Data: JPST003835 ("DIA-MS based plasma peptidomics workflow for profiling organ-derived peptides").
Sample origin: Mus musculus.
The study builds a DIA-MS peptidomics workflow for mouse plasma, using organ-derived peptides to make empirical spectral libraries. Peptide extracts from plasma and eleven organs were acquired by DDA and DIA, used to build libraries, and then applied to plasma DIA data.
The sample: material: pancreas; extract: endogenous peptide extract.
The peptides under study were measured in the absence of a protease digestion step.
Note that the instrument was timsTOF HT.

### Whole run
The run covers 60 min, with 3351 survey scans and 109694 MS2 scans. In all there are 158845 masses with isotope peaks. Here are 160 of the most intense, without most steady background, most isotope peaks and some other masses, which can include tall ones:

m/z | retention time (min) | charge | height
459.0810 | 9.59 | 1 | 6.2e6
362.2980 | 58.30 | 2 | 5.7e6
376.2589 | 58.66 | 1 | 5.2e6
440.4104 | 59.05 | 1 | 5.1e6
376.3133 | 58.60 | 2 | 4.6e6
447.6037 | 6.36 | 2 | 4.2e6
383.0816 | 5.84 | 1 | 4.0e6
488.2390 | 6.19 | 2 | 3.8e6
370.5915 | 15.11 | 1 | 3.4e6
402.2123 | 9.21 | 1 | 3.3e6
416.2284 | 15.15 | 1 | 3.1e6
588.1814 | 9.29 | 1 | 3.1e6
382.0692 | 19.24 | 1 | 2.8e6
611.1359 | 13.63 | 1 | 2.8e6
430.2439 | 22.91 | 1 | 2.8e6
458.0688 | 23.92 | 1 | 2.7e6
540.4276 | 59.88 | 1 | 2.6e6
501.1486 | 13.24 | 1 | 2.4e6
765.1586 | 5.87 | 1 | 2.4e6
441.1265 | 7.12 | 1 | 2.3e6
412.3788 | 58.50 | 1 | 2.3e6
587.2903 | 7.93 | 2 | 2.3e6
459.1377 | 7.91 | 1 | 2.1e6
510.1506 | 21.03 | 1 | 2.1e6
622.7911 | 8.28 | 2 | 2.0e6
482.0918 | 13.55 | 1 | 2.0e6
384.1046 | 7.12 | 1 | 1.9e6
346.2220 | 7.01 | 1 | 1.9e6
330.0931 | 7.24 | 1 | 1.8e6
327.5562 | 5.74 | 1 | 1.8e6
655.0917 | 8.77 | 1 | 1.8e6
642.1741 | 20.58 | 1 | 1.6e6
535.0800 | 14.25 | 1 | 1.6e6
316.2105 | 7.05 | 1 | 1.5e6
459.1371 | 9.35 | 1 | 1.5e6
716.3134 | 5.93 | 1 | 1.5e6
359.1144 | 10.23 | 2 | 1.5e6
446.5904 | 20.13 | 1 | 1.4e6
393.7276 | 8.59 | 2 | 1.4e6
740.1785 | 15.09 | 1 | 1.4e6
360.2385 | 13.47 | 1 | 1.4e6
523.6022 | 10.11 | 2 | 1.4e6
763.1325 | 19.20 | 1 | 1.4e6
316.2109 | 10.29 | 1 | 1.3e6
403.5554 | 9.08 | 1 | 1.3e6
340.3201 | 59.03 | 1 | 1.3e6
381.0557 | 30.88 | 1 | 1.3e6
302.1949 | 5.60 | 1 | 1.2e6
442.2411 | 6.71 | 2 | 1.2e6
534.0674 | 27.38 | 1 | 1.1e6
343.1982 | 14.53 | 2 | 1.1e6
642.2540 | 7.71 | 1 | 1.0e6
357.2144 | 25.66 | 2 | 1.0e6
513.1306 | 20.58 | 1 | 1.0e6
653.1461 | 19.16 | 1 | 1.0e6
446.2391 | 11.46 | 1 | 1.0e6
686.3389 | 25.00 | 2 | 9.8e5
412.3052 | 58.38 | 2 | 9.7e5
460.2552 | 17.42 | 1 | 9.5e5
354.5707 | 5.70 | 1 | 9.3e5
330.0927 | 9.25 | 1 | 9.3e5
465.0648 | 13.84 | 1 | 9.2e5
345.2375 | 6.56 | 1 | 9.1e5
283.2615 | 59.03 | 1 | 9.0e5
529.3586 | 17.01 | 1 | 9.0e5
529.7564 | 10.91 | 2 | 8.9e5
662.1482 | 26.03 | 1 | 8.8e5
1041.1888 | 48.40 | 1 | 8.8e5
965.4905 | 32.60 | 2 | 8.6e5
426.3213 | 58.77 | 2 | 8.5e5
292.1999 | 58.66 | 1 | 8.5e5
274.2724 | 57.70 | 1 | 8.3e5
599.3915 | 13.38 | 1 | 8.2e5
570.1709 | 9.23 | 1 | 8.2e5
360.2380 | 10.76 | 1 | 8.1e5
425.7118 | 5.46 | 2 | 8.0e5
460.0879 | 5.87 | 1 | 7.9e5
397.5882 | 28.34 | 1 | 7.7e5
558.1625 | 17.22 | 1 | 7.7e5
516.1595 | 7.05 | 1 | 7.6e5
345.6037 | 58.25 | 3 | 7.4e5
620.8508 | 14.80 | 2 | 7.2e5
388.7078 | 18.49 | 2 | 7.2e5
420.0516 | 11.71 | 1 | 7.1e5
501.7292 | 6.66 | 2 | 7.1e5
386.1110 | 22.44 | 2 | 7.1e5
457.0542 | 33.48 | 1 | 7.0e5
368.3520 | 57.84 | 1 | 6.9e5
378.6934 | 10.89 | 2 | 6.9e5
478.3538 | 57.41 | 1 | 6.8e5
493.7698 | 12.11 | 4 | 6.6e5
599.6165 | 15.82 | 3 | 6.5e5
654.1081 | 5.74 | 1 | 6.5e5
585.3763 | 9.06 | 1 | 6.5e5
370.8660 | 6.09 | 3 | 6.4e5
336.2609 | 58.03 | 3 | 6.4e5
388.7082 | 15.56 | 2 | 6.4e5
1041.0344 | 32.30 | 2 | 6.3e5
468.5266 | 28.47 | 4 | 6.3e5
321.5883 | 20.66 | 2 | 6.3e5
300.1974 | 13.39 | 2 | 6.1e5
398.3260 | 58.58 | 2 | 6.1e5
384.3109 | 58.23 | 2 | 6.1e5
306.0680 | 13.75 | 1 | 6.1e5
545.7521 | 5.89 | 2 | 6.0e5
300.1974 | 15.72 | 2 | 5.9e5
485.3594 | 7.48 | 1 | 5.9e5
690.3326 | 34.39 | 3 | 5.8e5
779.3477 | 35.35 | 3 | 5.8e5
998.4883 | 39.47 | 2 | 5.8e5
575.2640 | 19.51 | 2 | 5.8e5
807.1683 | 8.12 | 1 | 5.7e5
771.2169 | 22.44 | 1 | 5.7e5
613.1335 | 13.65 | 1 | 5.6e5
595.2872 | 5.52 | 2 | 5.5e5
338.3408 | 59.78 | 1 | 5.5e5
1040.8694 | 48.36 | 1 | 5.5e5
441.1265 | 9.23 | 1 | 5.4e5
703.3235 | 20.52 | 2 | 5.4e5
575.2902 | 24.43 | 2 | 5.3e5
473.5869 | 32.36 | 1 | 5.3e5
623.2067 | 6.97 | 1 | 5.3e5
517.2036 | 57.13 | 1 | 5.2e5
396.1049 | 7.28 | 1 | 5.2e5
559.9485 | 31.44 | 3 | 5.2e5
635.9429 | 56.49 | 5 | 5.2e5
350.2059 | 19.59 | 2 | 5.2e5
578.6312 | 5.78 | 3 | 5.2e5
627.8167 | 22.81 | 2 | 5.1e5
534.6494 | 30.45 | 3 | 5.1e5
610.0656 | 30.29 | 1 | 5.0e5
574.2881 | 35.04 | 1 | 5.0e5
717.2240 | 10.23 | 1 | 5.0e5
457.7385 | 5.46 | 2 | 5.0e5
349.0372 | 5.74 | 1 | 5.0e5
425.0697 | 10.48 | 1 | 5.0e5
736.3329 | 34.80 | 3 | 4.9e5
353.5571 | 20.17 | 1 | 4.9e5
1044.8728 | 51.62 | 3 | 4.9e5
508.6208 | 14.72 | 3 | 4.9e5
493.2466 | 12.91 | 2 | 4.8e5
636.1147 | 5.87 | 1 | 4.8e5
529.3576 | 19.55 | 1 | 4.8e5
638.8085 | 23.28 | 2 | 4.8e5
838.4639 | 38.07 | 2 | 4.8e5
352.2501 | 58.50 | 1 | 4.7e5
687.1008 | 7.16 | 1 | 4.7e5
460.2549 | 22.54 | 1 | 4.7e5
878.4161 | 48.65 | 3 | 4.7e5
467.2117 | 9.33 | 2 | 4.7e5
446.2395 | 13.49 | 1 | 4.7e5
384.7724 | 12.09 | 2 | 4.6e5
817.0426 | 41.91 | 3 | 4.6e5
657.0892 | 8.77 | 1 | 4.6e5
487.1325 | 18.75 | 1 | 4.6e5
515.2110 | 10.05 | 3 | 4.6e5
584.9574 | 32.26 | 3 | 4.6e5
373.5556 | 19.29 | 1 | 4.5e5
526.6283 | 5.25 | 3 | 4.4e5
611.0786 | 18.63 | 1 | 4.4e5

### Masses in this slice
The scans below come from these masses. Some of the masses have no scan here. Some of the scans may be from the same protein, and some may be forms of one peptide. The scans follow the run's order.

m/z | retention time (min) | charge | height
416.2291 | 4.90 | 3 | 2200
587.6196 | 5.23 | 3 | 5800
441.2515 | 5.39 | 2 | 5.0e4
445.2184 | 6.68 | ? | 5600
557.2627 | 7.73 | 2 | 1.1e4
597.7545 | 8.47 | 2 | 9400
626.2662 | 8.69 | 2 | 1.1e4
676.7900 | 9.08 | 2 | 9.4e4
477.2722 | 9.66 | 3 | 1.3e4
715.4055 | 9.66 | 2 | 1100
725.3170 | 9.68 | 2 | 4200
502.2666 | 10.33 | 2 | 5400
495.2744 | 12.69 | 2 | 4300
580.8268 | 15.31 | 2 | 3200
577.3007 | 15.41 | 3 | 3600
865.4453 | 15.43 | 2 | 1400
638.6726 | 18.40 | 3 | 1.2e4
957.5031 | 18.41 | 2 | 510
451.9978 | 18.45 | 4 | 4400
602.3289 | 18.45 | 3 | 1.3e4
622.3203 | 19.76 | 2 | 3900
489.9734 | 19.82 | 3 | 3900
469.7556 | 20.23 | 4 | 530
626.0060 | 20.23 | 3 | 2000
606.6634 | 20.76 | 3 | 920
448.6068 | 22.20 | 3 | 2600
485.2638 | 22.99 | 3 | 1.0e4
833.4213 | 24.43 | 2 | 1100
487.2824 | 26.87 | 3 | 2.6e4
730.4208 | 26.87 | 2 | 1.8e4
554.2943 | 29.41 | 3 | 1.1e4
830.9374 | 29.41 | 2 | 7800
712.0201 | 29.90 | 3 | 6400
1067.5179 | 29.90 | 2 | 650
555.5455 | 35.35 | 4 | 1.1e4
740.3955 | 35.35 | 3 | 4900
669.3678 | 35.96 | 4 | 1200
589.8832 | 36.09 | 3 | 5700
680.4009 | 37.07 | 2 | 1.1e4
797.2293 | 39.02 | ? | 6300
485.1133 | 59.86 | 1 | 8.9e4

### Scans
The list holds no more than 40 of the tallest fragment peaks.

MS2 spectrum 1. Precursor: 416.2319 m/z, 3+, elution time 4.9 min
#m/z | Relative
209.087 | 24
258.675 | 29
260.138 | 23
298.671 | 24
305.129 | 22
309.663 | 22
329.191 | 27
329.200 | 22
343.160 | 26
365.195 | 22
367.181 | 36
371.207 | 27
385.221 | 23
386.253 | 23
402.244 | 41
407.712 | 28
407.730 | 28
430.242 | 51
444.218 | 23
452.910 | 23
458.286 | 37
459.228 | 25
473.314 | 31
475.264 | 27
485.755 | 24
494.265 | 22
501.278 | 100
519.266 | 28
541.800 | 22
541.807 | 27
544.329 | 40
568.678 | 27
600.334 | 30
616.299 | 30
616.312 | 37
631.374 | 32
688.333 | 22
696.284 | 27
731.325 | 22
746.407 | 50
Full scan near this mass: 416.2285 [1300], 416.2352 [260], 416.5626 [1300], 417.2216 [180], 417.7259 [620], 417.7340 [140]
Peaks accounted for: b5 = 501.278; b4 = 430.242; y6 = 746.407; a4 = 402.244; y5 = 631.374; b6 = 616.299; y4 2+ = 258.675; b3 = 329.191; b9-NH3 2+ = 485.755; y6-NH3 2+ = 365.195; b9 2+ = 494.265; b7 = 731.325; b10-H2O 2+ = 541.800
Leading candidate: RTATADDKKLQ
Conf.: 0.99

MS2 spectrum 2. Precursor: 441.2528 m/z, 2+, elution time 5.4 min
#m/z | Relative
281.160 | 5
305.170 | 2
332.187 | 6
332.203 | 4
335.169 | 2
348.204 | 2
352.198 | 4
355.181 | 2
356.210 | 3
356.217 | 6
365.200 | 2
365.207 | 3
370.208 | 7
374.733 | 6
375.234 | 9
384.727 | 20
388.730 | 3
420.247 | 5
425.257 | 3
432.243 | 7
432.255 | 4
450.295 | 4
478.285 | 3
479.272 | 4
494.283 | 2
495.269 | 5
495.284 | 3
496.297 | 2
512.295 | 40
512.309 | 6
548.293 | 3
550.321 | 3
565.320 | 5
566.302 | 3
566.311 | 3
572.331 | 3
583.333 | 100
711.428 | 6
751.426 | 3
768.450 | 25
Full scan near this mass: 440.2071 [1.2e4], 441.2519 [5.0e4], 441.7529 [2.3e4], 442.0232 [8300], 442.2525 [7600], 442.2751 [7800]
Peaks accounted for: y5 = 583.333; y4 = 512.295; y7 = 768.450; y7 2+ = 384.727; y3 = 375.234; b4 = 370.208; prec-H2O 2+ = 432.243; y6 = 711.428; y6 2+ = 356.217; b6 2+ = 332.187; y5-H2O = 565.320; b3-H2O = 281.160; y4-NH3 = 495.269; b4-H2O = 352.198; y5-NH3 = 566.302; y7-NH3 = 751.426; int AHR = 365.207; int AHRL = 478.285; b7 2+ = 388.730; y4-H2O = 494.283
Leading candidate: [+42.0106]-AGKAHRLS
Conf.: 0.99

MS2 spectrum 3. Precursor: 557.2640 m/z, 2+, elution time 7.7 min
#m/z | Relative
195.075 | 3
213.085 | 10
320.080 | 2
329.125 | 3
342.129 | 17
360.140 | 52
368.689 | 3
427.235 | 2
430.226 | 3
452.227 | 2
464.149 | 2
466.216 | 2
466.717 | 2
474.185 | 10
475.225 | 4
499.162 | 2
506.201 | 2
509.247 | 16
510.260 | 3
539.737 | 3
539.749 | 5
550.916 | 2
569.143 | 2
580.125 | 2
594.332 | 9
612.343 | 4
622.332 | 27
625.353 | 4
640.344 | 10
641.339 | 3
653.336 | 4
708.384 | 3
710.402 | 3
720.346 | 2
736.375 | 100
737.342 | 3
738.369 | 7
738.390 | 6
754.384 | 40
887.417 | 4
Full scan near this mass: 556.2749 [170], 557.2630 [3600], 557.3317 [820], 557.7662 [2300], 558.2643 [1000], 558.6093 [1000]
Peaks accounted for: b7-H2O = 736.375; y3 = 360.140; b7 = 754.384; b6-H2O = 622.332; y3-H2O = 342.129; b5-H2O = 509.247; y4 = 474.185; b6 = 640.344; int PD = 213.085; y8 = 887.417; a6 = 612.343; b9-NH3 2+ = 475.225; b7-H2O 2+ = 368.689; b4-H2O = 452.227
Leading candidate: EPSRGINPDE
Conf.: 0.90

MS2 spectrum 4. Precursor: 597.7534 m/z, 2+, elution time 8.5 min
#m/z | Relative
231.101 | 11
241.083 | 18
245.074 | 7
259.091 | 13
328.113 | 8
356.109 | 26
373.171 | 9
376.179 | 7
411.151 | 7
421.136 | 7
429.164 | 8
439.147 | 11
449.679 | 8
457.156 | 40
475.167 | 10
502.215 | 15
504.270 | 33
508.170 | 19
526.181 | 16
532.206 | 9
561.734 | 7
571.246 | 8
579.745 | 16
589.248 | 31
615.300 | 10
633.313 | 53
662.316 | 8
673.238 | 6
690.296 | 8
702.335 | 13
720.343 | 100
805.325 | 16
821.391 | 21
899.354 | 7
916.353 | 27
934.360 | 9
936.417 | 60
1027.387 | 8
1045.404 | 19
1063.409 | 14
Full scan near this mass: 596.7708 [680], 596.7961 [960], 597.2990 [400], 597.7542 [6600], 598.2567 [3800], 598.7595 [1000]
Peaks accounted for: y6 = 720.343; y8 = 936.417; y5 = 633.313; b4-H2O = 457.156; y4 = 504.270; prec-NH3 2+ = 589.248; b8-H2O = 916.353; b3-H2O = 356.109; y7 = 821.391; b9-H2O = 1045.404; b2-H2O = 241.083; int EKDE = 502.215; b9 = 1063.409; b2 = 259.091; y6-H2O = 702.335; a2 = 231.101; b4 = 475.167; y5-H2O = 615.300; b9 2+ = 532.206; b8 = 934.360; int EKD = 373.171; y3 = 376.179; b6-H2O = 673.238
Leading candidate: EEDTSEKDEL
Conf.: 0.99

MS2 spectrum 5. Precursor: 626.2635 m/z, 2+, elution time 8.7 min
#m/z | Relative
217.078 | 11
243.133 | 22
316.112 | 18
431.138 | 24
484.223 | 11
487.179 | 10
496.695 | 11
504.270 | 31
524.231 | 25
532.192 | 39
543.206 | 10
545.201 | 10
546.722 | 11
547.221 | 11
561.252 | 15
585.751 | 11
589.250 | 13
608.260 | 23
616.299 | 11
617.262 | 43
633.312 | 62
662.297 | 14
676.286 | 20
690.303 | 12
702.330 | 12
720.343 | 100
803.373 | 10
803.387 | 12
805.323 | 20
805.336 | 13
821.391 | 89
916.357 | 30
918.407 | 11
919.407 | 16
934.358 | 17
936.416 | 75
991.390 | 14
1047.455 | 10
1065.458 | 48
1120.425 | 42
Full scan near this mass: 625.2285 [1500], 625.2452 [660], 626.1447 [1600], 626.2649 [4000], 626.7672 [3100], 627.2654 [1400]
Against scan 4, this peptide measures about 57.02 Da heavier. Recurring here: scan 4's y4, y5, y6, y7 and y8. Moved by the same mass: scan 4's b2 to 316.112 (b3 here), b4 to 532.192 (b5 here), b8 to 991.390 (b9 here), b9 to 1120.425 (b10 here).
Peaks accounted for: y6 = 720.343; y7 = 821.391; y8 = 936.416; y5 = 633.312; y9 = 1065.458; prec-H2O 2+ = 617.262; b10 = 1120.425; b5 = 532.192; y4 = 504.270; y9-H2O 2+ = 524.231; b4 = 431.138; y2-H2O = 243.133; b3 = 316.112; y8-NH3 = 919.407; b9 = 991.390; y10-NH3 2+ = 589.250; y6-H2O = 702.330; y8-H2O = 918.407; y7-H2O = 803.373; y9-H2O = 1047.455
Leading candidate: GEEDTSEKDEL
Conf.: 0.99

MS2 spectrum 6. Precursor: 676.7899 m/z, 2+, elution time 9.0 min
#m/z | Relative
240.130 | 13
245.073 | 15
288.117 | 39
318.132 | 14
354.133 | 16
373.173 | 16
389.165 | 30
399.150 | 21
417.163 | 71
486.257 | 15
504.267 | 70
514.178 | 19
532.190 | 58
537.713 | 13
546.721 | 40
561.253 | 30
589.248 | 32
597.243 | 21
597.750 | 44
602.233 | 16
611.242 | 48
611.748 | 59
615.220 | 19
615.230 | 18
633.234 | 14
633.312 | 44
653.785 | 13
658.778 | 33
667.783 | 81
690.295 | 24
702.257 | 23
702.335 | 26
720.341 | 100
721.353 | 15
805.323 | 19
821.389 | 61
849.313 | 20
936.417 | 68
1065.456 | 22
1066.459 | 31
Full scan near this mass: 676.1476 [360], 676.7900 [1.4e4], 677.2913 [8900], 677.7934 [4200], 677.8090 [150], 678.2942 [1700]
Compared with scan 5, the neutral mass is about 101.05 Da heavier. The peaks in common include scan 5's y4, y5, y6, y7, y8 and y9. Moved by the same mass: that scan's b3 to 417.163 (b4 here), b4 to 532.190 (b5 here), b5 to 633.234 (b6 here).
Peaks accounted for: y6 = 720.341; prec-H2O 2+ = 667.783; b4 = 417.163; y4 = 504.267; y8 = 936.417; y7 = 821.389; b11 2+ isotope = 611.748; b5 = 532.190; b11 2+ = 611.242; y5 = 633.312; y10 2+ = 597.750; b10 2+ = 546.721; b3 = 288.117; y10-NH3 2+ = 589.248; a4 = 389.165; y6-H2O = 702.335; b7-H2O = 702.257; y9 = 1065.456; b4-H2O = 399.150; b8 = 849.313; b5-H2O = 514.178; b6-H2O = 615.230; int EKD = 373.173; b11-H2O 2+ = 602.233; y4-H2O = 486.257; b6 = 633.234; int TSE = 318.132; b10-H2O 2+ = 537.713
Leading candidate: TGEEDTSEKDEL
Conf.: 0.99

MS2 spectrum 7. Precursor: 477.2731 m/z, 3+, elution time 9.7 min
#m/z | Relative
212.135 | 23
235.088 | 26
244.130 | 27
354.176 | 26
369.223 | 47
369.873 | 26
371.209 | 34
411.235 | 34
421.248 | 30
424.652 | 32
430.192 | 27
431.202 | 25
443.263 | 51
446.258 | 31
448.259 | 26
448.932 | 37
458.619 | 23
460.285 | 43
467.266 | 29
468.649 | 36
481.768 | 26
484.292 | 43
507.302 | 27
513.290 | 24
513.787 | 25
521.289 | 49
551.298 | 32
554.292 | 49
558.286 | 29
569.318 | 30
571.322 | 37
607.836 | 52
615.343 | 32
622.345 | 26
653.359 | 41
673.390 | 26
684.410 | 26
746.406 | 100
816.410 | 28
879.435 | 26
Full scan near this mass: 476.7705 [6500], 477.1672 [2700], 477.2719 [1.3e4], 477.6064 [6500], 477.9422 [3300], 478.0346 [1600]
Peaks accounted for: y7 = 746.406; b4 = 443.263; b5-NH3 = 554.292; int LKNQ = 484.292; b5 = 571.322; b7 2+ = 371.209; y11 2+ = 615.343; y10 2+ = 551.298; y4 = 446.258; y8-H2O 2+ = 421.248; int GDKE = 430.192; b6 = 684.410; y12 3+ = 448.259
Leading candidate: SLKNQIGDKEKLG
Conf.: 0.99

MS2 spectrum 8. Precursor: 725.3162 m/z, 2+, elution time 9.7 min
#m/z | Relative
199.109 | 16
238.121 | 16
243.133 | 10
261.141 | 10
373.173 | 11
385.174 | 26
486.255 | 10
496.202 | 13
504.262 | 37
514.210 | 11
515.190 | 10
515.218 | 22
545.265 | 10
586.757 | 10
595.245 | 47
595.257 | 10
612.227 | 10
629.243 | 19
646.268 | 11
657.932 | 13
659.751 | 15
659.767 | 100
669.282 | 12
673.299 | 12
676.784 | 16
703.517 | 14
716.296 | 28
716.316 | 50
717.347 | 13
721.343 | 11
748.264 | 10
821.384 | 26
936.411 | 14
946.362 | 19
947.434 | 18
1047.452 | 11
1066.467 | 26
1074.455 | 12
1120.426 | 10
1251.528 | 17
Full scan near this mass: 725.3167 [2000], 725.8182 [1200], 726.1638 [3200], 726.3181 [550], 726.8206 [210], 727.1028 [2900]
Relative to scan 6, this peptide measures about 97.05 Da heavier. The peaks in common include that scan's y4, y7 and y8. Moved by the same mass, divided by the ion's charge: that scan's b3 to 385.174 (b4 here), b4 to 514.210 (b5 here), b5 to 629.243 (b6 here), b8 to 946.362 (b9 here), b10 2+ to 595.245 (b11 2+ here).
Peaks accounted for: b12 2+ = 659.767; prec-H2O 2+ = 716.316; b11 2+ = 595.245; y4 = 504.262; b4 = 385.174; y7 = 821.384; b9 = 946.362; b6 = 629.243; y11 = 1251.528; b2 = 199.109; y12 2+ = 676.784; b3-H2O = 238.121; y8 = 936.411; b5-H2O = 496.202; b10 = 1074.455; y9-H2O = 1047.452; int EKD = 373.173; b5 = 514.210; y2-H2O = 243.133; y2 = 261.141; y4-H2O = 486.255
Leading candidate: PTGEEDTSEKDEL
Conf.: 0.99

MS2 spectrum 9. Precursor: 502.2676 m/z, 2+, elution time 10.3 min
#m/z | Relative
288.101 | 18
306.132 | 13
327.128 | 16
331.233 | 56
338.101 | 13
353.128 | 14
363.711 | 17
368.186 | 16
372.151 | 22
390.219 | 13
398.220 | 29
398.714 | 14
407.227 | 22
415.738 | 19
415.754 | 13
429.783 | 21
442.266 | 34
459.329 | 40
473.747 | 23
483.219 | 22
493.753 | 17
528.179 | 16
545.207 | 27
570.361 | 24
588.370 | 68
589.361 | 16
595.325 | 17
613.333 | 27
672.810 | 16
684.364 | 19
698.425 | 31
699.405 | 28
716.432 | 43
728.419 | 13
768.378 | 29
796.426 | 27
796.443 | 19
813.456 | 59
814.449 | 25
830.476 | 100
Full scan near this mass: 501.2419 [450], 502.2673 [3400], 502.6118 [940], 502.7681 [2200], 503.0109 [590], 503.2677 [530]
Peaks accounted for: y7 = 830.476; y5 = 588.370; y7-NH3 = 813.456; y3 = 331.233; y6 = 716.432; y4 = 459.329; int EKLA = 442.266; y6-H2O = 698.425; b6-H2O = 768.378; y6-NH3 = 699.405; b4 = 545.207; y5-H2O = 570.361; int NQE = 372.151; y7-NH3 2+ = 407.227; y7 2+ = 415.738; b2 = 288.101; prec-NH3 2+ = 493.753; b4-NH3 = 528.179
Leading candidate: [+42.0106]-MNQEKLAK
Conf.: 0.99

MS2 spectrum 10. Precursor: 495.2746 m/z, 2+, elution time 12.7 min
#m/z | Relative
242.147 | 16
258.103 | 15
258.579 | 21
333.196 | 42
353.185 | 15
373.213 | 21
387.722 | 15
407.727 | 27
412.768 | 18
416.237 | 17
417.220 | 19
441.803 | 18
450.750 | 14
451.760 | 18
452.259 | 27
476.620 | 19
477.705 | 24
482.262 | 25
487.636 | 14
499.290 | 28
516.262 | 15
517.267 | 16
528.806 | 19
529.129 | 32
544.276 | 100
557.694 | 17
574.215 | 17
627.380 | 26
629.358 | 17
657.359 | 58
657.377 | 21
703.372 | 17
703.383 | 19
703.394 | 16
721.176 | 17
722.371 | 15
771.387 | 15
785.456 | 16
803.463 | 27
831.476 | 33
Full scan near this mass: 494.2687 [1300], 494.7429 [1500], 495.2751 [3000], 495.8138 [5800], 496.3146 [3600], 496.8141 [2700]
Peaks accounted for: b5 = 544.276; b6 = 657.359; y2 = 333.196; y6 = 831.476; int KEQI = 499.290; y6-NH3 2+ = 407.727; y7 2+ = 451.760; y5 = 703.372; y6 2+ = 416.237; b7 = 785.456
Leading candidate: SAKEQIKW
Conf.: 0.99

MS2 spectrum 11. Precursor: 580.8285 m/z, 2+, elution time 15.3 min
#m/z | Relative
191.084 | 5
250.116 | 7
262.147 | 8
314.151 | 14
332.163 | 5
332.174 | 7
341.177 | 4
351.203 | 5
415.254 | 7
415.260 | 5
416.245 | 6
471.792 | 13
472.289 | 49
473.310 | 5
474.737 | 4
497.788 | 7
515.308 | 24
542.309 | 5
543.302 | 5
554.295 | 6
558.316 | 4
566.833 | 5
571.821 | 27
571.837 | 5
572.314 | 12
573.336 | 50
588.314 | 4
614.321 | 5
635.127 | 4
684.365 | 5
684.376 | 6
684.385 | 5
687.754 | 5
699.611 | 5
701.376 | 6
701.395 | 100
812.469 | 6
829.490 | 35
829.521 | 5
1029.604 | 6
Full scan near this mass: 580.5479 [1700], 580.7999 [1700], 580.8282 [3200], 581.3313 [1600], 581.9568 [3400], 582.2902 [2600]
Peaks accounted for: y6 = 701.395; y5 = 573.336; y4 = 472.289; y7 = 829.490; prec-H2O 2+ = 571.821; y9 2+ = 515.308; b3-H2O = 314.151; y8 2+ = 471.792; prec-NH3 2+ = 572.314; y2 = 262.147; y7 2+ = 415.254; y7-NH3 = 812.469; y9 = 1029.604; y6-NH3 = 684.365; a2 = 191.084; y6 2+ = 351.203; b3 = 332.163; b5 = 588.314
Leading candidate: MSLKQTPLSR
Conf.: 0.99

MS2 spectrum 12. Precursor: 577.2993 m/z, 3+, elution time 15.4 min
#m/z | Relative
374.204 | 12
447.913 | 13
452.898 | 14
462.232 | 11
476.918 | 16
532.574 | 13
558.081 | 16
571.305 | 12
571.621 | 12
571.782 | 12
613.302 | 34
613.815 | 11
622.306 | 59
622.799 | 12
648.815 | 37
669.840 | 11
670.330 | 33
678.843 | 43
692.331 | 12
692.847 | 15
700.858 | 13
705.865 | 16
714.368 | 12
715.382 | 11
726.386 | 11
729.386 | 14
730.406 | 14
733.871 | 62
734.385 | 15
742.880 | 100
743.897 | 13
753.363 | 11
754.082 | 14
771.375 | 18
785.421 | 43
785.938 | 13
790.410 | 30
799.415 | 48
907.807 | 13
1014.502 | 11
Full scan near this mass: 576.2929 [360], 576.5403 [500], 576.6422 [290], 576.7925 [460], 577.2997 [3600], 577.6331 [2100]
Peaks accounted for: b15 2+ = 742.880; b15-H2O 2+ = 733.871; b12 2+ = 622.306; b16 2+ = 799.415; b13 2+ = 678.843; b12-H2O 2+ = 613.302; b6 = 670.330; b16-H2O 2+ = 790.410; b7 = 771.375; b14-NH3 2+ = 705.865; prec-NH3 3+ = 571.621; b11 2+ = 571.782; y4 = 374.204; prec-H2O 3+ = 571.305; b14 2+ = 714.368; b7-H2O = 753.363; b9 = 1014.502; b13-H2O 2+ = 669.840
Leading candidate: DAQRQATKDAGTIAGLN
Conf.: 0.99

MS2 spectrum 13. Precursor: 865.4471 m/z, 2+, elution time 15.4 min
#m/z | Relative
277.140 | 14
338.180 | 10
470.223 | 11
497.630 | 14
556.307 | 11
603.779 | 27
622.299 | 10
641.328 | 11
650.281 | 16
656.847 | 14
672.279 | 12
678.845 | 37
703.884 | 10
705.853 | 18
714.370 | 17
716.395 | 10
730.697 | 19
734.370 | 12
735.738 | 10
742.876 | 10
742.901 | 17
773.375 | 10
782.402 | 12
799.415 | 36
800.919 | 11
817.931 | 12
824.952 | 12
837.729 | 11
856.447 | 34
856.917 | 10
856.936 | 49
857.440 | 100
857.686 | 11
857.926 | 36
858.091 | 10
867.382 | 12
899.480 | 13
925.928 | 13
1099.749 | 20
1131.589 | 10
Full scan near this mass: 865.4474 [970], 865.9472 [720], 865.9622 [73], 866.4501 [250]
The same neutral mass as scan 12, in a different charge state and at about the same time. The peaks in common include scan 12's b12 2+, b13 2+, b14 2+, b15 2+ and b16 2+.
Peaks accounted for: prec-NH3 2+ isotope = 857.440; prec-NH3 2+ = 856.936; b13 2+ = 678.845; b16 2+ = 799.415; prec-H2O 2+ = 856.447; b14-NH3 2+ = 705.853; b14 2+ = 714.370; b8 = 899.480; b15-NH3 2+ = 734.370; b12 2+ = 622.299; y8 = 716.395; y12 = 1131.589; b15 2+ = 742.876
Leading candidate: DAQRQATKDAGTIAGLN
Conf.: 0.99

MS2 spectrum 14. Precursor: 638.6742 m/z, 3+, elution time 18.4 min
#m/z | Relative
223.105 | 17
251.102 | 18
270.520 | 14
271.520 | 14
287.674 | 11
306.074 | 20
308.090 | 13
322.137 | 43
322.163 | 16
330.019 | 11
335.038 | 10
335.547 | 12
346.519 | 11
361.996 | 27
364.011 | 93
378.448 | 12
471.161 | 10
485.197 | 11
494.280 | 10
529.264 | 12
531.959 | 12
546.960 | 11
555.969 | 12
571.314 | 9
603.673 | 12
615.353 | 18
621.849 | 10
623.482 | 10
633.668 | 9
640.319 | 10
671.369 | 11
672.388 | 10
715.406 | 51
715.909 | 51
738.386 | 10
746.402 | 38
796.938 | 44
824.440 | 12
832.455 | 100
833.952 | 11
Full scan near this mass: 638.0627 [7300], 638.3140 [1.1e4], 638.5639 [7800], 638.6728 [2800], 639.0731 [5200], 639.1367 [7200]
Peaks accounted for: y15 2+ = 832.455; y13 2+ = 715.406; y13 2+ isotope = 715.909; y14 2+ = 796.938; b3 = 322.137; y7 = 746.402; y11 2+ = 615.353; b2 = 251.102; a2 = 223.105; y6-H2O = 671.369; b4 = 485.197; y9 2+ = 494.280
Leading candidate: SYAYSLKNQIGDKEKLG
Conf.: 0.90

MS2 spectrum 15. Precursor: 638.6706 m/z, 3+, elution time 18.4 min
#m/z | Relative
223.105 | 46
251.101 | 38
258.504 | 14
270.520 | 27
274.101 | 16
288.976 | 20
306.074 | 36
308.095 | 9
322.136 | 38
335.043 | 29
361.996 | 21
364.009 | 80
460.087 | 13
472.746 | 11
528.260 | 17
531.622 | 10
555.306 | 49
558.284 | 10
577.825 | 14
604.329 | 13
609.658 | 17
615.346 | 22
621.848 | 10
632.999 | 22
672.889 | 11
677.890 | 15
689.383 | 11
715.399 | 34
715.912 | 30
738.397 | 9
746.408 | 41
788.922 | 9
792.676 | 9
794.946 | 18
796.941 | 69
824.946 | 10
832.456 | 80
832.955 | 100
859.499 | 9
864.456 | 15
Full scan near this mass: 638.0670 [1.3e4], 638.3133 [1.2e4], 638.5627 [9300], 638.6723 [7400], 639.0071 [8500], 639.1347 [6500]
The same precursor as scan 14 and at about the same time. Recurring here: scan 14's b2, b3, y7, y11 2+, y13 2+, y14 2+ and y15 2+.
Peaks accounted for: y15 2+ isotope = 832.955; y15 2+ = 832.456; y14 2+ = 796.941; y15 3+ = 555.306; a2 = 223.105; y7 = 746.408; b2 = 251.101; b3 = 322.136; y13 2+ = 715.399; y11 2+ = 615.346; prec-NH3 3+ = 632.999; y16 3+ = 609.658; b9 2+ = 528.260; y6 = 689.383; y14 3+ = 531.622; y8 = 859.499
Leading candidate: SYAYSLKNQIGDKEKLG
Conf.: 0.90

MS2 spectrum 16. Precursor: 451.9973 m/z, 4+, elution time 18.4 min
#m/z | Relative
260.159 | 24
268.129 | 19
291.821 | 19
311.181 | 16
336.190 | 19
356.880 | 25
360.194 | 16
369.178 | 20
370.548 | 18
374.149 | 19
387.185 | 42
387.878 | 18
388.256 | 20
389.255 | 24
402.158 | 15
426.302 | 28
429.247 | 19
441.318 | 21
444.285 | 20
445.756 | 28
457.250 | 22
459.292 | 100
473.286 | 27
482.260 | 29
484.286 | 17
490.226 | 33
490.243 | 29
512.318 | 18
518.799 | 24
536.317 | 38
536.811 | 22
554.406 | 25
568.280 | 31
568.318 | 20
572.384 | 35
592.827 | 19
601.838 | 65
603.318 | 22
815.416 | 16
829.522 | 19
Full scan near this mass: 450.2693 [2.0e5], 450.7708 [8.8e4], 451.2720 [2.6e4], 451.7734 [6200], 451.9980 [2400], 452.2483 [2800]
Peaks accounted for: y4 = 459.292; y10 2+ = 601.838; y9 2+ = 536.317; y5 = 572.384; b4 = 490.226; y2 = 260.159; b5 = 603.318; int KLAK = 441.318; y3 = 388.256; int MNQ = 374.149; y7 = 829.522; y10-H2O 2+ = 592.827
Leading candidate: MKETIMNQEKLAKLQ
Conf.: 0.99

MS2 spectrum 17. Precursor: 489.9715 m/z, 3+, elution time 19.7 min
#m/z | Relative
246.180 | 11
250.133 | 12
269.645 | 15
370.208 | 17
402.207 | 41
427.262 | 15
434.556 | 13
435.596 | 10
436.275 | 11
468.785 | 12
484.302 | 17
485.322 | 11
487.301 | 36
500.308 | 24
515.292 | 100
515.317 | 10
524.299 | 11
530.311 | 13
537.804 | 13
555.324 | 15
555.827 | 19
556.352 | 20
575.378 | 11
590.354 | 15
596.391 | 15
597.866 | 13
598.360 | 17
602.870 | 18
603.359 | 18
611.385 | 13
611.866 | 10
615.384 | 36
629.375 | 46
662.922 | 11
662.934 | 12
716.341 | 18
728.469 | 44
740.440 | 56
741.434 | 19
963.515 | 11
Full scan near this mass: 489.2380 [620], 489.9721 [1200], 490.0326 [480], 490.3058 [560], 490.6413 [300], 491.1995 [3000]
Peaks accounted for: b5 = 515.292; b7 = 740.440; y6 = 728.469; b4 = 402.207; y5 = 615.384; a5 = 487.301; b10 2+ isotope = 555.827; b11-H2O 2+ = 602.870; b11-NH3 2+ = 603.359; prec-NH3 3+ = 484.302; int IQQ = 370.208; y5-NH3 = 598.360; b8 2+ = 427.262; b10 2+ = 555.324; y2 = 246.180; b11 2+ = 611.866
Leading candidate: GSTRIPKIQQLVK
Conf.: 0.99

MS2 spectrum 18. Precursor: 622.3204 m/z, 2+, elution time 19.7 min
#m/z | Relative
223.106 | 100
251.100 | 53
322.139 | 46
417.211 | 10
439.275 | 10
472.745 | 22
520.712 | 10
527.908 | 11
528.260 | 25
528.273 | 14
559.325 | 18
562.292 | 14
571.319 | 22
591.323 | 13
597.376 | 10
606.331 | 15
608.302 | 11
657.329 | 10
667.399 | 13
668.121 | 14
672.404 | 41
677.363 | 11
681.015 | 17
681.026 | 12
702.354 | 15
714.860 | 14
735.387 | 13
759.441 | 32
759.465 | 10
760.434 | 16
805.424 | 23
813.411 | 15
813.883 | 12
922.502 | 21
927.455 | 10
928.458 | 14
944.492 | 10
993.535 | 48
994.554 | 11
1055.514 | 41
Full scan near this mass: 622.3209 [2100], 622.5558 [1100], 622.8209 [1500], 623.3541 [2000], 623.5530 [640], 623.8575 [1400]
Against scan 15, the neutral mass is about 670.36 Da lighter. Shared peaks include that scan's b2, b3 and b9 2+.
Peaks accounted for: a2 = 223.106; b2 = 251.100; y9 = 993.535; b3 = 322.139; y6 = 672.404; b9 = 1055.514; y7 = 759.441; b9 2+ = 528.260; y8 = 922.502; y5 = 559.325; b7 = 813.411; b8 = 927.455
Leading candidate: SYAYSLKNQIG
Conf.: 0.99

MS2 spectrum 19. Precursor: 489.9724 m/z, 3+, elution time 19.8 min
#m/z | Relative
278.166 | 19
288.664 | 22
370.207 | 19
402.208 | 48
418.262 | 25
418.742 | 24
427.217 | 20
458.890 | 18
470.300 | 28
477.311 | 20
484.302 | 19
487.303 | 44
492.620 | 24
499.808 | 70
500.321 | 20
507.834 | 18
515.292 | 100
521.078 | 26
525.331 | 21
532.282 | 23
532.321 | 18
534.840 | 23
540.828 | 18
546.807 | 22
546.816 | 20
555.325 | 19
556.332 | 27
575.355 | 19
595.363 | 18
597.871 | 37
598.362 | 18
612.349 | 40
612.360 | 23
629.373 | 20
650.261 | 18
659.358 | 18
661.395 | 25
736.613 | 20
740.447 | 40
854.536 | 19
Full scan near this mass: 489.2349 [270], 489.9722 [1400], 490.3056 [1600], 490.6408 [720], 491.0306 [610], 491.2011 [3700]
Same precursor as scan 17 and at about the same time. Recurring here: that scan's b4, b5, b7 and b10 2+.
Peaks accounted for: b5 = 515.292; b4 = 402.208; b6 = 612.349; b7 = 740.447; y4-NH3 = 470.300; b8-H2O 2+ = 418.262; b12 2+ = 661.395; y9-NH3 2+ = 525.331; b10-NH3 2+ = 546.816; y8 2+ = 477.311; b10 2+ = 555.325; int IQQ = 370.207; prec-NH3 3+ = 484.302; y5-NH3 = 598.362
Leading candidate: GSTRIPKIQQLVK
Conf.: 0.99

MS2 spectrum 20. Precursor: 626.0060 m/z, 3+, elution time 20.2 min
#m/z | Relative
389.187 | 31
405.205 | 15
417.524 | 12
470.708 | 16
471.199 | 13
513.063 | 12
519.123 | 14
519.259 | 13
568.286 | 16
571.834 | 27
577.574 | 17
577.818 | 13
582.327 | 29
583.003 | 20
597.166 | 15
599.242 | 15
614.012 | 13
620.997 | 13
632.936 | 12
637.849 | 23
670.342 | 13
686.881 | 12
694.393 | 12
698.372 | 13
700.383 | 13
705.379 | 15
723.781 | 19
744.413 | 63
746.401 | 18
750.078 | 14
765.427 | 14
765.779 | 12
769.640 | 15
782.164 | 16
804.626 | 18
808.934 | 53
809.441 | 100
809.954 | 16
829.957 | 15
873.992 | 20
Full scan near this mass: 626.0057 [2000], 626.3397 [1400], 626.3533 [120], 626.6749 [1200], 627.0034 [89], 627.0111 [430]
Peaks accounted for: y14 2+ isotope = 809.441; y13 2+ = 744.413; y14 2+ = 808.934; b3 = 389.187; y15 3+ = 582.327; y10 2+ = 571.834; b14 2+ = 829.957
Leading candidate: MKETIMNQEKLAKLQA
Conf.: 0.90

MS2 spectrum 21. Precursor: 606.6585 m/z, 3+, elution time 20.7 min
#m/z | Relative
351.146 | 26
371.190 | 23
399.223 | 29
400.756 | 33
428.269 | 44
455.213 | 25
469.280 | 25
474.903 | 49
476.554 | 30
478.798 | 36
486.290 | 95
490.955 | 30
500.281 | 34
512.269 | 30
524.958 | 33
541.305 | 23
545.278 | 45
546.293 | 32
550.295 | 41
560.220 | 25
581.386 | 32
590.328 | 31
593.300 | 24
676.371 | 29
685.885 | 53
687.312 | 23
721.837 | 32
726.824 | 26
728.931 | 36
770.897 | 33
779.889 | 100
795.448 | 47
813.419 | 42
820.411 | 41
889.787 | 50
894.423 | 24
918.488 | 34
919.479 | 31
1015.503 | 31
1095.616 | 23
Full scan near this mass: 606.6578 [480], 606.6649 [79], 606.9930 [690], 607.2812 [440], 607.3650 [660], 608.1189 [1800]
Peaks accounted for: b14 2+ = 779.889; y12 2+ = 685.885; b5 = 545.278; b9 2+ = 500.281; y8 = 918.488; b14-H2O 2+ = 770.897; b10-NH3 = 1095.616
Leading candidate: STMKPVQKVLEDSDLK
Conf.: 0.90

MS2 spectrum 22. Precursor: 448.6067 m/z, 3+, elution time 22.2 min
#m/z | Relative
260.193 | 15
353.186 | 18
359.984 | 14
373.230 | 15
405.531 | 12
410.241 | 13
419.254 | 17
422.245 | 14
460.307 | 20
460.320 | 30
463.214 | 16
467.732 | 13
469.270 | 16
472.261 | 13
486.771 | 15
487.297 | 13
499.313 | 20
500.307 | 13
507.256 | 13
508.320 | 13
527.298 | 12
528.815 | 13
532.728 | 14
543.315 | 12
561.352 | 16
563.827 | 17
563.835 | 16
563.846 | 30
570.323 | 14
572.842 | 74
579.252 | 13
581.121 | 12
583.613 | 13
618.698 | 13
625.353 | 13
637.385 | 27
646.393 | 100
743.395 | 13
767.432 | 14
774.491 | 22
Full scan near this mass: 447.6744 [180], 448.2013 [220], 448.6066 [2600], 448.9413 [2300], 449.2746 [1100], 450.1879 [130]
Peaks accounted for: y5 = 646.393; y9 2+ = 572.842; y6 = 774.491; y4 = 460.307; y8-H2O 2+ = 499.313; y9-H2O 2+ = 563.835; y2 = 260.193; b5 = 570.323; y8 2+ = 508.320
Leading candidate: AKEQIKWSLLK
Conf.: 0.99

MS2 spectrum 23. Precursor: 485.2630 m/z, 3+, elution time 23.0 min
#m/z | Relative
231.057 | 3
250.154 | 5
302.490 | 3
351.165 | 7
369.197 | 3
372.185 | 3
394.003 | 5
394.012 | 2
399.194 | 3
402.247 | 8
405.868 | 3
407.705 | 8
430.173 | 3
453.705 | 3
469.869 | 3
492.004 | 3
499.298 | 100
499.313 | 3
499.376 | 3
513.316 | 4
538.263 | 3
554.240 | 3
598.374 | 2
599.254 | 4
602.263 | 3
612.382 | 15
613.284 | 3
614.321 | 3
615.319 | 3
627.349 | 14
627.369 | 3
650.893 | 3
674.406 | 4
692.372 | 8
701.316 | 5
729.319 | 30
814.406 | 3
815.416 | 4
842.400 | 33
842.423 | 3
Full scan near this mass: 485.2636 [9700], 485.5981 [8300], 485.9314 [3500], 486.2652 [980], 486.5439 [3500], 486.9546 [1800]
Peaks accounted for: y4 = 499.298; b7 = 842.400; b6 = 729.319; y5 = 612.382; y10 2+ = 627.349; y3 = 402.247; y4 2+ = 250.154; a7 = 814.406
Leading candidate: AEERDQLLPNLR
Conf.: 0.90

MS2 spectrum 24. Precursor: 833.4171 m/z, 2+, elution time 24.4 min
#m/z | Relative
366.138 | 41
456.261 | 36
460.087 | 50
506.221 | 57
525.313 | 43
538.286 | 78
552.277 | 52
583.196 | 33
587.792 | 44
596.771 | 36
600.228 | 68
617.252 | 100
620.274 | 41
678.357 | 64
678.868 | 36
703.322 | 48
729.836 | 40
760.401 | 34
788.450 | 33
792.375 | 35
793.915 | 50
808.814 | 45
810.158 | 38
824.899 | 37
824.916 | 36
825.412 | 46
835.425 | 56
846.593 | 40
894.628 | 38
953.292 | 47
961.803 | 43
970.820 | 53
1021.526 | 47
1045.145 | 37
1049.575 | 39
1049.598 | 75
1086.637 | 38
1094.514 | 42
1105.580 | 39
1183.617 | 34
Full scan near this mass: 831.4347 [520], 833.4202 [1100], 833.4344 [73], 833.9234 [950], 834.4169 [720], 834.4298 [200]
Peaks accounted for: b6 = 617.252; y4 = 538.286; y9 = 1049.598; b6-NH3 = 600.228; b13 2+ = 678.357; prec-NH3 2+ = 824.899
Leading candidate: TASDNQPTVTIKVYE
Conf.: 0.60
Lower-ranked matches: other (0.40)

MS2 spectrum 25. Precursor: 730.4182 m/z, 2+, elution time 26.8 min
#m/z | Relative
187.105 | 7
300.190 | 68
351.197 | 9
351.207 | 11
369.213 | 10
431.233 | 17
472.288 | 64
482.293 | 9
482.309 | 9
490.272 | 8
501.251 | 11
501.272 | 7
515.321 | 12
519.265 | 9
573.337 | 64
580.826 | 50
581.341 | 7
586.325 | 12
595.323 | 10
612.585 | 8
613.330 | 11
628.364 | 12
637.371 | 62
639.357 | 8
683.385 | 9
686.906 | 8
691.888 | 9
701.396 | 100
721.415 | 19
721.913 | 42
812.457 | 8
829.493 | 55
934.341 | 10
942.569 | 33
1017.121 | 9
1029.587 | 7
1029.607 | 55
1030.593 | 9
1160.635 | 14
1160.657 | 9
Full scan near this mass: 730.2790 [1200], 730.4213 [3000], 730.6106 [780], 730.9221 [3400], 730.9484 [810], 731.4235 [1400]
Relative to scan 11, the neutral mass is about 299.18 Da heavier. Recurring here: scan 11's y4, y5, y6, y6 2+, y7 and y9.
Peaks accounted for: y6 = 701.396; b3 = 300.190; y4 = 472.288; y5 = 573.337; y11 2+ = 637.371; y9 = 1029.607; y7 = 829.493; y10 2+ = 580.826; prec-NH3 2+ = 721.913; y8 = 942.569; prec-H2O 2+ = 721.415; b4 = 431.233; y10 = 1160.635; y11-H2O 2+ = 628.364; b6-H2O = 613.330; y6 2+ = 351.197; y6-H2O = 683.385; y7-NH3 = 812.457; y12 2+ = 686.906; b2 = 187.105
Leading candidate: SVLMSLKQTPLSR
Conf.: 0.99

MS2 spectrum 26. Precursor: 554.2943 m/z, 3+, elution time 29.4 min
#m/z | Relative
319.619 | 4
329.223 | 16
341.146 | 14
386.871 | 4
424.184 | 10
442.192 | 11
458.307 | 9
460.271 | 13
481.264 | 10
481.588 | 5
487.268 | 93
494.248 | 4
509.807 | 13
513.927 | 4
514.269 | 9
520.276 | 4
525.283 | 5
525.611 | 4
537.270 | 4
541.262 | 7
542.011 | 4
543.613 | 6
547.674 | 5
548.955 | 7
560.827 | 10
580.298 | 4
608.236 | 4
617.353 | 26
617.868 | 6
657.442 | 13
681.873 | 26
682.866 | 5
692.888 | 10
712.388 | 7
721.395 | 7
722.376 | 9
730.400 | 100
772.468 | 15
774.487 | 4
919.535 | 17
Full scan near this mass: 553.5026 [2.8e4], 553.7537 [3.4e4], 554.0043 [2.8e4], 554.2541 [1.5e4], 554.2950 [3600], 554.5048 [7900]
Peaks accounted for: y13 2+ = 730.400; y13 3+ = 487.268; y12 2+ = 681.873; y11 2+ = 617.353; y8 = 919.535; y6 2+ = 329.223; y7 = 772.468; int NPE = 341.146; y8 2+ = 460.271; y9 2+ = 509.807; y6 = 657.442; int PENT = 442.192; y4 = 458.307; int PENTV = 541.262; y13-H2O 2+ = 721.395; y14 3+ = 525.283
Leading candidate: SNPENTVFDAKRLIG
Conf.: 0.99

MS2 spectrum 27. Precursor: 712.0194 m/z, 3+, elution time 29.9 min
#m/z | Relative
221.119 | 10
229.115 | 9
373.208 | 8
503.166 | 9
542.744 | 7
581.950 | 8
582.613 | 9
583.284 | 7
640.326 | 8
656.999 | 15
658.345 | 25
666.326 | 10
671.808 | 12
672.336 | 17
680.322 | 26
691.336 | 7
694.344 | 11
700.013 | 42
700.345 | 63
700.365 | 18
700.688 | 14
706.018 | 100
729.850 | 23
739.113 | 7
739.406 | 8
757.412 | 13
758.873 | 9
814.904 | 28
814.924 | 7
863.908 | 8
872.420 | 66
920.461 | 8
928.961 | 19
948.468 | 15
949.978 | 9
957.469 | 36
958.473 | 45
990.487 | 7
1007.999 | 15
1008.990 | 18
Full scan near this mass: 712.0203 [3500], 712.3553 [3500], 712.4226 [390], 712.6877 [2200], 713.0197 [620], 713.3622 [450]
Peaks accounted for: prec-H2O 3+ = 706.018; b16 2+ = 872.420; b18 2+ = 957.469; b15 2+ = 814.904; b12 2+ = 680.322; y7-H2O = 658.345; b13 2+ = 729.850; b17 2+ = 928.961; b19 2+ = 1007.999; b18-H2O 2+ = 948.468; y8-H2O = 757.412; b12-NH3 2+ = 671.808; b4 = 503.166; b16-NH3 2+ = 863.908; y4-H2O = 373.208; b17-NH3 2+ = 920.461; b9-H2O 2+ = 542.744
Leading candidate: EEEDKKEDVGTVVGIDLGTT
Conf.: 0.90

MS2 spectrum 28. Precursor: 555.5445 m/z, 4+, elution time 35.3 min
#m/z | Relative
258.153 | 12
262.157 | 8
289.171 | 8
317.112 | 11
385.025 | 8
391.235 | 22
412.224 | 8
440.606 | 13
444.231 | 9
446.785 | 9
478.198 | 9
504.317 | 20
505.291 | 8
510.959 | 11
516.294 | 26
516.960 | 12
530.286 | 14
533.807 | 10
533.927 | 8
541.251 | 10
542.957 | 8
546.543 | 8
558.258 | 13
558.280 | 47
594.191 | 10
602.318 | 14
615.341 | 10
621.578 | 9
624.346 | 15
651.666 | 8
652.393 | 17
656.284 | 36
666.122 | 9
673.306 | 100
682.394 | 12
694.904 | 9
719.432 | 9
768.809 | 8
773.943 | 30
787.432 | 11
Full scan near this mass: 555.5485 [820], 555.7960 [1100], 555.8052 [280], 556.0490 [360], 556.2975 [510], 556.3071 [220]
Peaks accounted for: b5 = 673.306; b4 = 558.280; b5-NH3 = 656.284; y13 2+ = 773.943; y13 3+ = 516.294; y3 = 391.235; y4 = 504.317; a4 = 530.286; b2 = 258.153; b4-NH3 = 541.251; y7 2+ = 446.785; b3 = 444.231
Leading candidate: RTWNDPSVQQDIKFLPFK
Conf.: 0.90

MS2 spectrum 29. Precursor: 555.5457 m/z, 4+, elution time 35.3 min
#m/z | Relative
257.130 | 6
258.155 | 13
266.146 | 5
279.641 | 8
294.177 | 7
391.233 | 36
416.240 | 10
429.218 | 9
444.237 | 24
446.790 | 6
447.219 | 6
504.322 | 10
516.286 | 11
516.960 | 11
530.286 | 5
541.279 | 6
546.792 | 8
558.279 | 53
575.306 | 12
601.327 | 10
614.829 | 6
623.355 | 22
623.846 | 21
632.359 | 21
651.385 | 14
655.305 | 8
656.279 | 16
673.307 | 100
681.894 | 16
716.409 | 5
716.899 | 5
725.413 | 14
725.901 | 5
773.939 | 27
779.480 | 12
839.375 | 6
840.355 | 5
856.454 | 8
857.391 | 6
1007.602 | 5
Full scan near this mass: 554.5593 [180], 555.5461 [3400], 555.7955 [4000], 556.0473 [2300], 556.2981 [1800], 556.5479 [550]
Same precursor as scan 28 and at about the same time. Shared peaks include that scan's b3, b4, b5, y3, y4, y7 2+, y13 2+ and y13 3+.
Peaks accounted for: b5 = 673.307; b4 = 558.279; y3 = 391.233; y13 2+ = 773.939; b3 = 444.237; y10-H2O 2+ = 623.355; y10 2+ = 632.359; y10-NH3 2+ = 623.846; b5-NH3 = 656.279; y11 2+ = 681.894; y12 2+ = 725.413; y5 = 651.385; b2 = 258.155; y6 = 779.480; y13 3+ = 516.286; y4 = 504.322; a3 = 416.240; b4 2+ = 279.641; b5-H2O = 655.305; y2 = 294.177; b7-H2O = 839.375; y7 2+ = 446.790; b7 = 857.391; y12-NH3 2+ = 716.899; b7-NH3 = 840.355; y8 = 1007.602; a4 = 530.286; y12-H2O 2+ = 716.409
Leading candidate: RTWNDPSVQQDIKFLPFK
Conf.: 0.99

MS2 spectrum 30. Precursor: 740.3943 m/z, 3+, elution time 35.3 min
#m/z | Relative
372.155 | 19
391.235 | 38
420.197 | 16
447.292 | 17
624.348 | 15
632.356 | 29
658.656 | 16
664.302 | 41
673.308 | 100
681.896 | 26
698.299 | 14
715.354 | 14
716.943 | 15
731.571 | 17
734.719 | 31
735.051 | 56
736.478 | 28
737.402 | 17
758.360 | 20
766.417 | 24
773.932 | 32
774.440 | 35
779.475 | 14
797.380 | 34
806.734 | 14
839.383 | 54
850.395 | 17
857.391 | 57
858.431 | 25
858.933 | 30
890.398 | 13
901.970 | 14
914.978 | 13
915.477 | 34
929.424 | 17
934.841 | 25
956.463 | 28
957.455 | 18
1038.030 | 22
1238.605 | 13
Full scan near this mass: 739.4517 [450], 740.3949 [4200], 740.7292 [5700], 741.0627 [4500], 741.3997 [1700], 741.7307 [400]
Same neutral mass as scan 29, in a different charge state and at about the same time. Shared peaks include scan 29's b5, b7, y3, y6, y10 2+, y11 2+ and y13 2+.
Peaks accounted for: b5 = 673.308; b7 = 857.391; prec-NH3 3+ isotope = 735.051; b7-H2O = 839.383; b11 2+ = 664.302; y3 = 391.235; y13 2+ isotope = 774.440; y13 2+ = 773.932; prec-NH3 3+ = 734.719; b14 2+ isotope = 858.933; y10 2+ = 632.356; b8 = 956.463; y11 2+ = 681.896; b14 2+ = 858.431; b7-H2O 2+ = 420.197; y6 = 779.475; b15 2+ = 914.978
Leading candidate: RTWNDPSVQQDIKFLPFK
Conf.: 0.90

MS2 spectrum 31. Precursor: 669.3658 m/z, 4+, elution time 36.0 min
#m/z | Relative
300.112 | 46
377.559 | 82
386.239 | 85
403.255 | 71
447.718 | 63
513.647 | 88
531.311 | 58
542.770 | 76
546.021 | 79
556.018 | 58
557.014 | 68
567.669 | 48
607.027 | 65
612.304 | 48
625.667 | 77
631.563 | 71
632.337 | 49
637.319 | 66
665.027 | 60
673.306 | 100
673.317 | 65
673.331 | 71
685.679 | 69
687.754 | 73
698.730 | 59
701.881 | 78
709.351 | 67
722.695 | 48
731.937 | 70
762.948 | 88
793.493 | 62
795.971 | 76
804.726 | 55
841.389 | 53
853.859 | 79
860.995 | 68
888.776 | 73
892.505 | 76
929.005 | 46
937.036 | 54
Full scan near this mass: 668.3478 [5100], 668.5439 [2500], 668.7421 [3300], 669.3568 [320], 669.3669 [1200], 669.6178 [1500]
Peaks accounted for: b5 = 673.306; y13 2+ = 795.971; b9 2+ = 542.770; y12 2+ = 731.937
Leading candidate: RTWNDPSVQQDIKFLPFKVVEK
Conf.: 0.60
Lower-ranked matches: other (0.40)

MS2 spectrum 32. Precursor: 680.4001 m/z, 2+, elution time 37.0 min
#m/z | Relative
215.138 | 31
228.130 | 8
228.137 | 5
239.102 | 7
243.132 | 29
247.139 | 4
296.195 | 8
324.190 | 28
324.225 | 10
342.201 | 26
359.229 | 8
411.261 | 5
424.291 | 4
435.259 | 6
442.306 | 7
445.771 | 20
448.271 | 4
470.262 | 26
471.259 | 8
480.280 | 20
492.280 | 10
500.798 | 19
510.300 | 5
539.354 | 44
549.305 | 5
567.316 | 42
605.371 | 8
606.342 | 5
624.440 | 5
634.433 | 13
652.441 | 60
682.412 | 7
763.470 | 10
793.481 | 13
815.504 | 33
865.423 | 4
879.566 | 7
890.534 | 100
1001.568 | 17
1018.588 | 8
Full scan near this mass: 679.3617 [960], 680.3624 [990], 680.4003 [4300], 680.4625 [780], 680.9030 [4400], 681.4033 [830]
Peaks accounted for: y8 = 890.534; int PIISKL = 652.441; int PIISK = 539.354; b5 = 567.316; a2 = 215.138; b2 = 243.132; b3-H2O = 324.190; b4 = 470.262; b3 = 342.201; y8 2+ = 445.771; y4 = 480.280; y9-H2O 2+ = 500.798; y9-NH3 = 1001.568; b7 = 793.481; int PII = 324.225; int SKLY = 492.280; y9 = 1018.588; y2 = 239.102; int PIIS = 411.261; b5-H2O = 549.305
Leading candidate: EIVQPIISKLYG
Conf.: 0.99

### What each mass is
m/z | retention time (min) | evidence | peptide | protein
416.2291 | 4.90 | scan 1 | RTATADDKKLQ | Btf3 (or a close relative)
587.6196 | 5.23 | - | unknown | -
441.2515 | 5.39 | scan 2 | [+42.0106]-AGKAHRLS | Pcbd1
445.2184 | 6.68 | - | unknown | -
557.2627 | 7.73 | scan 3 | EPSRGINPDE | Hspa5
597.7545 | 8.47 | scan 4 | EEDTSEKDEL | Hspa5
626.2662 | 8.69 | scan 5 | GEEDTSEKDEL | Hspa5
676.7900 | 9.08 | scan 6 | TGEEDTSEKDEL | Hspa5
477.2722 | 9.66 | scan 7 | SLKNQIGDKEKLG | Hspa5
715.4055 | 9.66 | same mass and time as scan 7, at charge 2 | SLKNQIGDKEKLG | Hspa5
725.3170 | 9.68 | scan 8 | PTGEEDTSEKDEL | Hspa5
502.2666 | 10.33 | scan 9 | [+42.0106]-MNQEKLAK | Btf3 (or a close relative)
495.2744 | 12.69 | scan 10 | SAKEQIKW | Copz2 (or a close relative)
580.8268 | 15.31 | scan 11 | MSLKQTPLSR | Cltb
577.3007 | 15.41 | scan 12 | DAQRQATKDAGTIAGLN | Hspa5
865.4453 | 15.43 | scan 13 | DAQRQATKDAGTIAGLN | Hspa5
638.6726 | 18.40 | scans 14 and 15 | SYAYSLKNQIGDKEKLG | Hspa5
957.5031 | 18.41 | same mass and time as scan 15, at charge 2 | SYAYSLKNQIGDKEKLG | Hspa5
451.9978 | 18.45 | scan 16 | MKETIMNQEKLAKLQ | Btf3
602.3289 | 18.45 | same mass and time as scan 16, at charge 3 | MKETIMNQEKLAKLQ | Btf3
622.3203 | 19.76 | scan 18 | SYAYSLKNQIG | Hspa5
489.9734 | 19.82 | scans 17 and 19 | GSTRIPKIQQLVK | Hspa5
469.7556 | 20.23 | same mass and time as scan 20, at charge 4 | MKETIMNQEKLAKLQA | Btf3
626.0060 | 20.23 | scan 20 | MKETIMNQEKLAKLQA | Btf3
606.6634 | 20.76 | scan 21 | STMKPVQKVLEDSDLK | Hspa5
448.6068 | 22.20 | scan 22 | AKEQIKWSLLK | Copz2
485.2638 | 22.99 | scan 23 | AEERDQLLPNLR | Pcbd1
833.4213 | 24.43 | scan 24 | TASDNQPTVTIKVYE (uncertain) | Hspa5, if the peptide is right
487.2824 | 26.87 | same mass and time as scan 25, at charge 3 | SVLMSLKQTPLSR | Cltb
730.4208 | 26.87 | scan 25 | SVLMSLKQTPLSR | Cltb
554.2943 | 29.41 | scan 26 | SNPENTVFDAKRLIG | Hspa5
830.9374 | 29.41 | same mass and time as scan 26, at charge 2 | SNPENTVFDAKRLIG | Hspa5
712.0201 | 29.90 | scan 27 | EEEDKKEDVGTVVGIDLGTT | Hspa5
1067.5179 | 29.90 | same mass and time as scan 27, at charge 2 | EEEDKKEDVGTVVGIDLGTT | Hspa5
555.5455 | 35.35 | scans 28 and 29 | RTWNDPSVQQDIKFLPFK | Hspa5
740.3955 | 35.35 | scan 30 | RTWNDPSVQQDIKFLPFK | Hspa5
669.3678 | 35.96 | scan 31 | RTWNDPSVQQDIKFLPFKVVEK (uncertain) | Hspa5, if the peptide is right
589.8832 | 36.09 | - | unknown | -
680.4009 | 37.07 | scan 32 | EIVQPIISKLYG | Hspa5
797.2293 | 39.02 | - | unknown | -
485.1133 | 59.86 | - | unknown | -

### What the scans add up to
- Scans 1, 9, 16 and 20: 4 peptides of Transcription factor BTF3 (Btf3, Q64152). These scans cover residues 43-58 and 77-87 of its 204 residues. 2 of the peptides could also come from a close relative.
- Scans 2 and 23: 2 peptides of Pterin-4-alpha-carbinolamine dehydratase (Pcbd1, P61458). These scans cover residues 2-21 of its 104 residues.
- Scans 3, 4, 5, 6, 7, 8, 12, 13, 14, 15, 17, 18, 19, 21, 26, 27, 28, 29, 30 and 32: 15 peptides of Endoplasmic reticulum chaperone BiP (Hspa5, P20029). These scans cover residues 20-39, 87-119, 179-195, 338-353, 365-377, 384-393, 568-584, 626-637 and 643-655 of its 655 residues. Scans 24 and 31 may belong here too.
- Scans 10 and 22: 2 peptides of Coatomer subunit zeta-2 (Copz2, Q9JHH9). These scans cover residues 194-205 of its 205 residues. 1 of the peptides could also come from a close relative.
- Scans 11 and 25: 2 peptides of Clathrin light chain B (Cltb, Q6IRU5). These scans cover residues 217-229 of its 229 residues.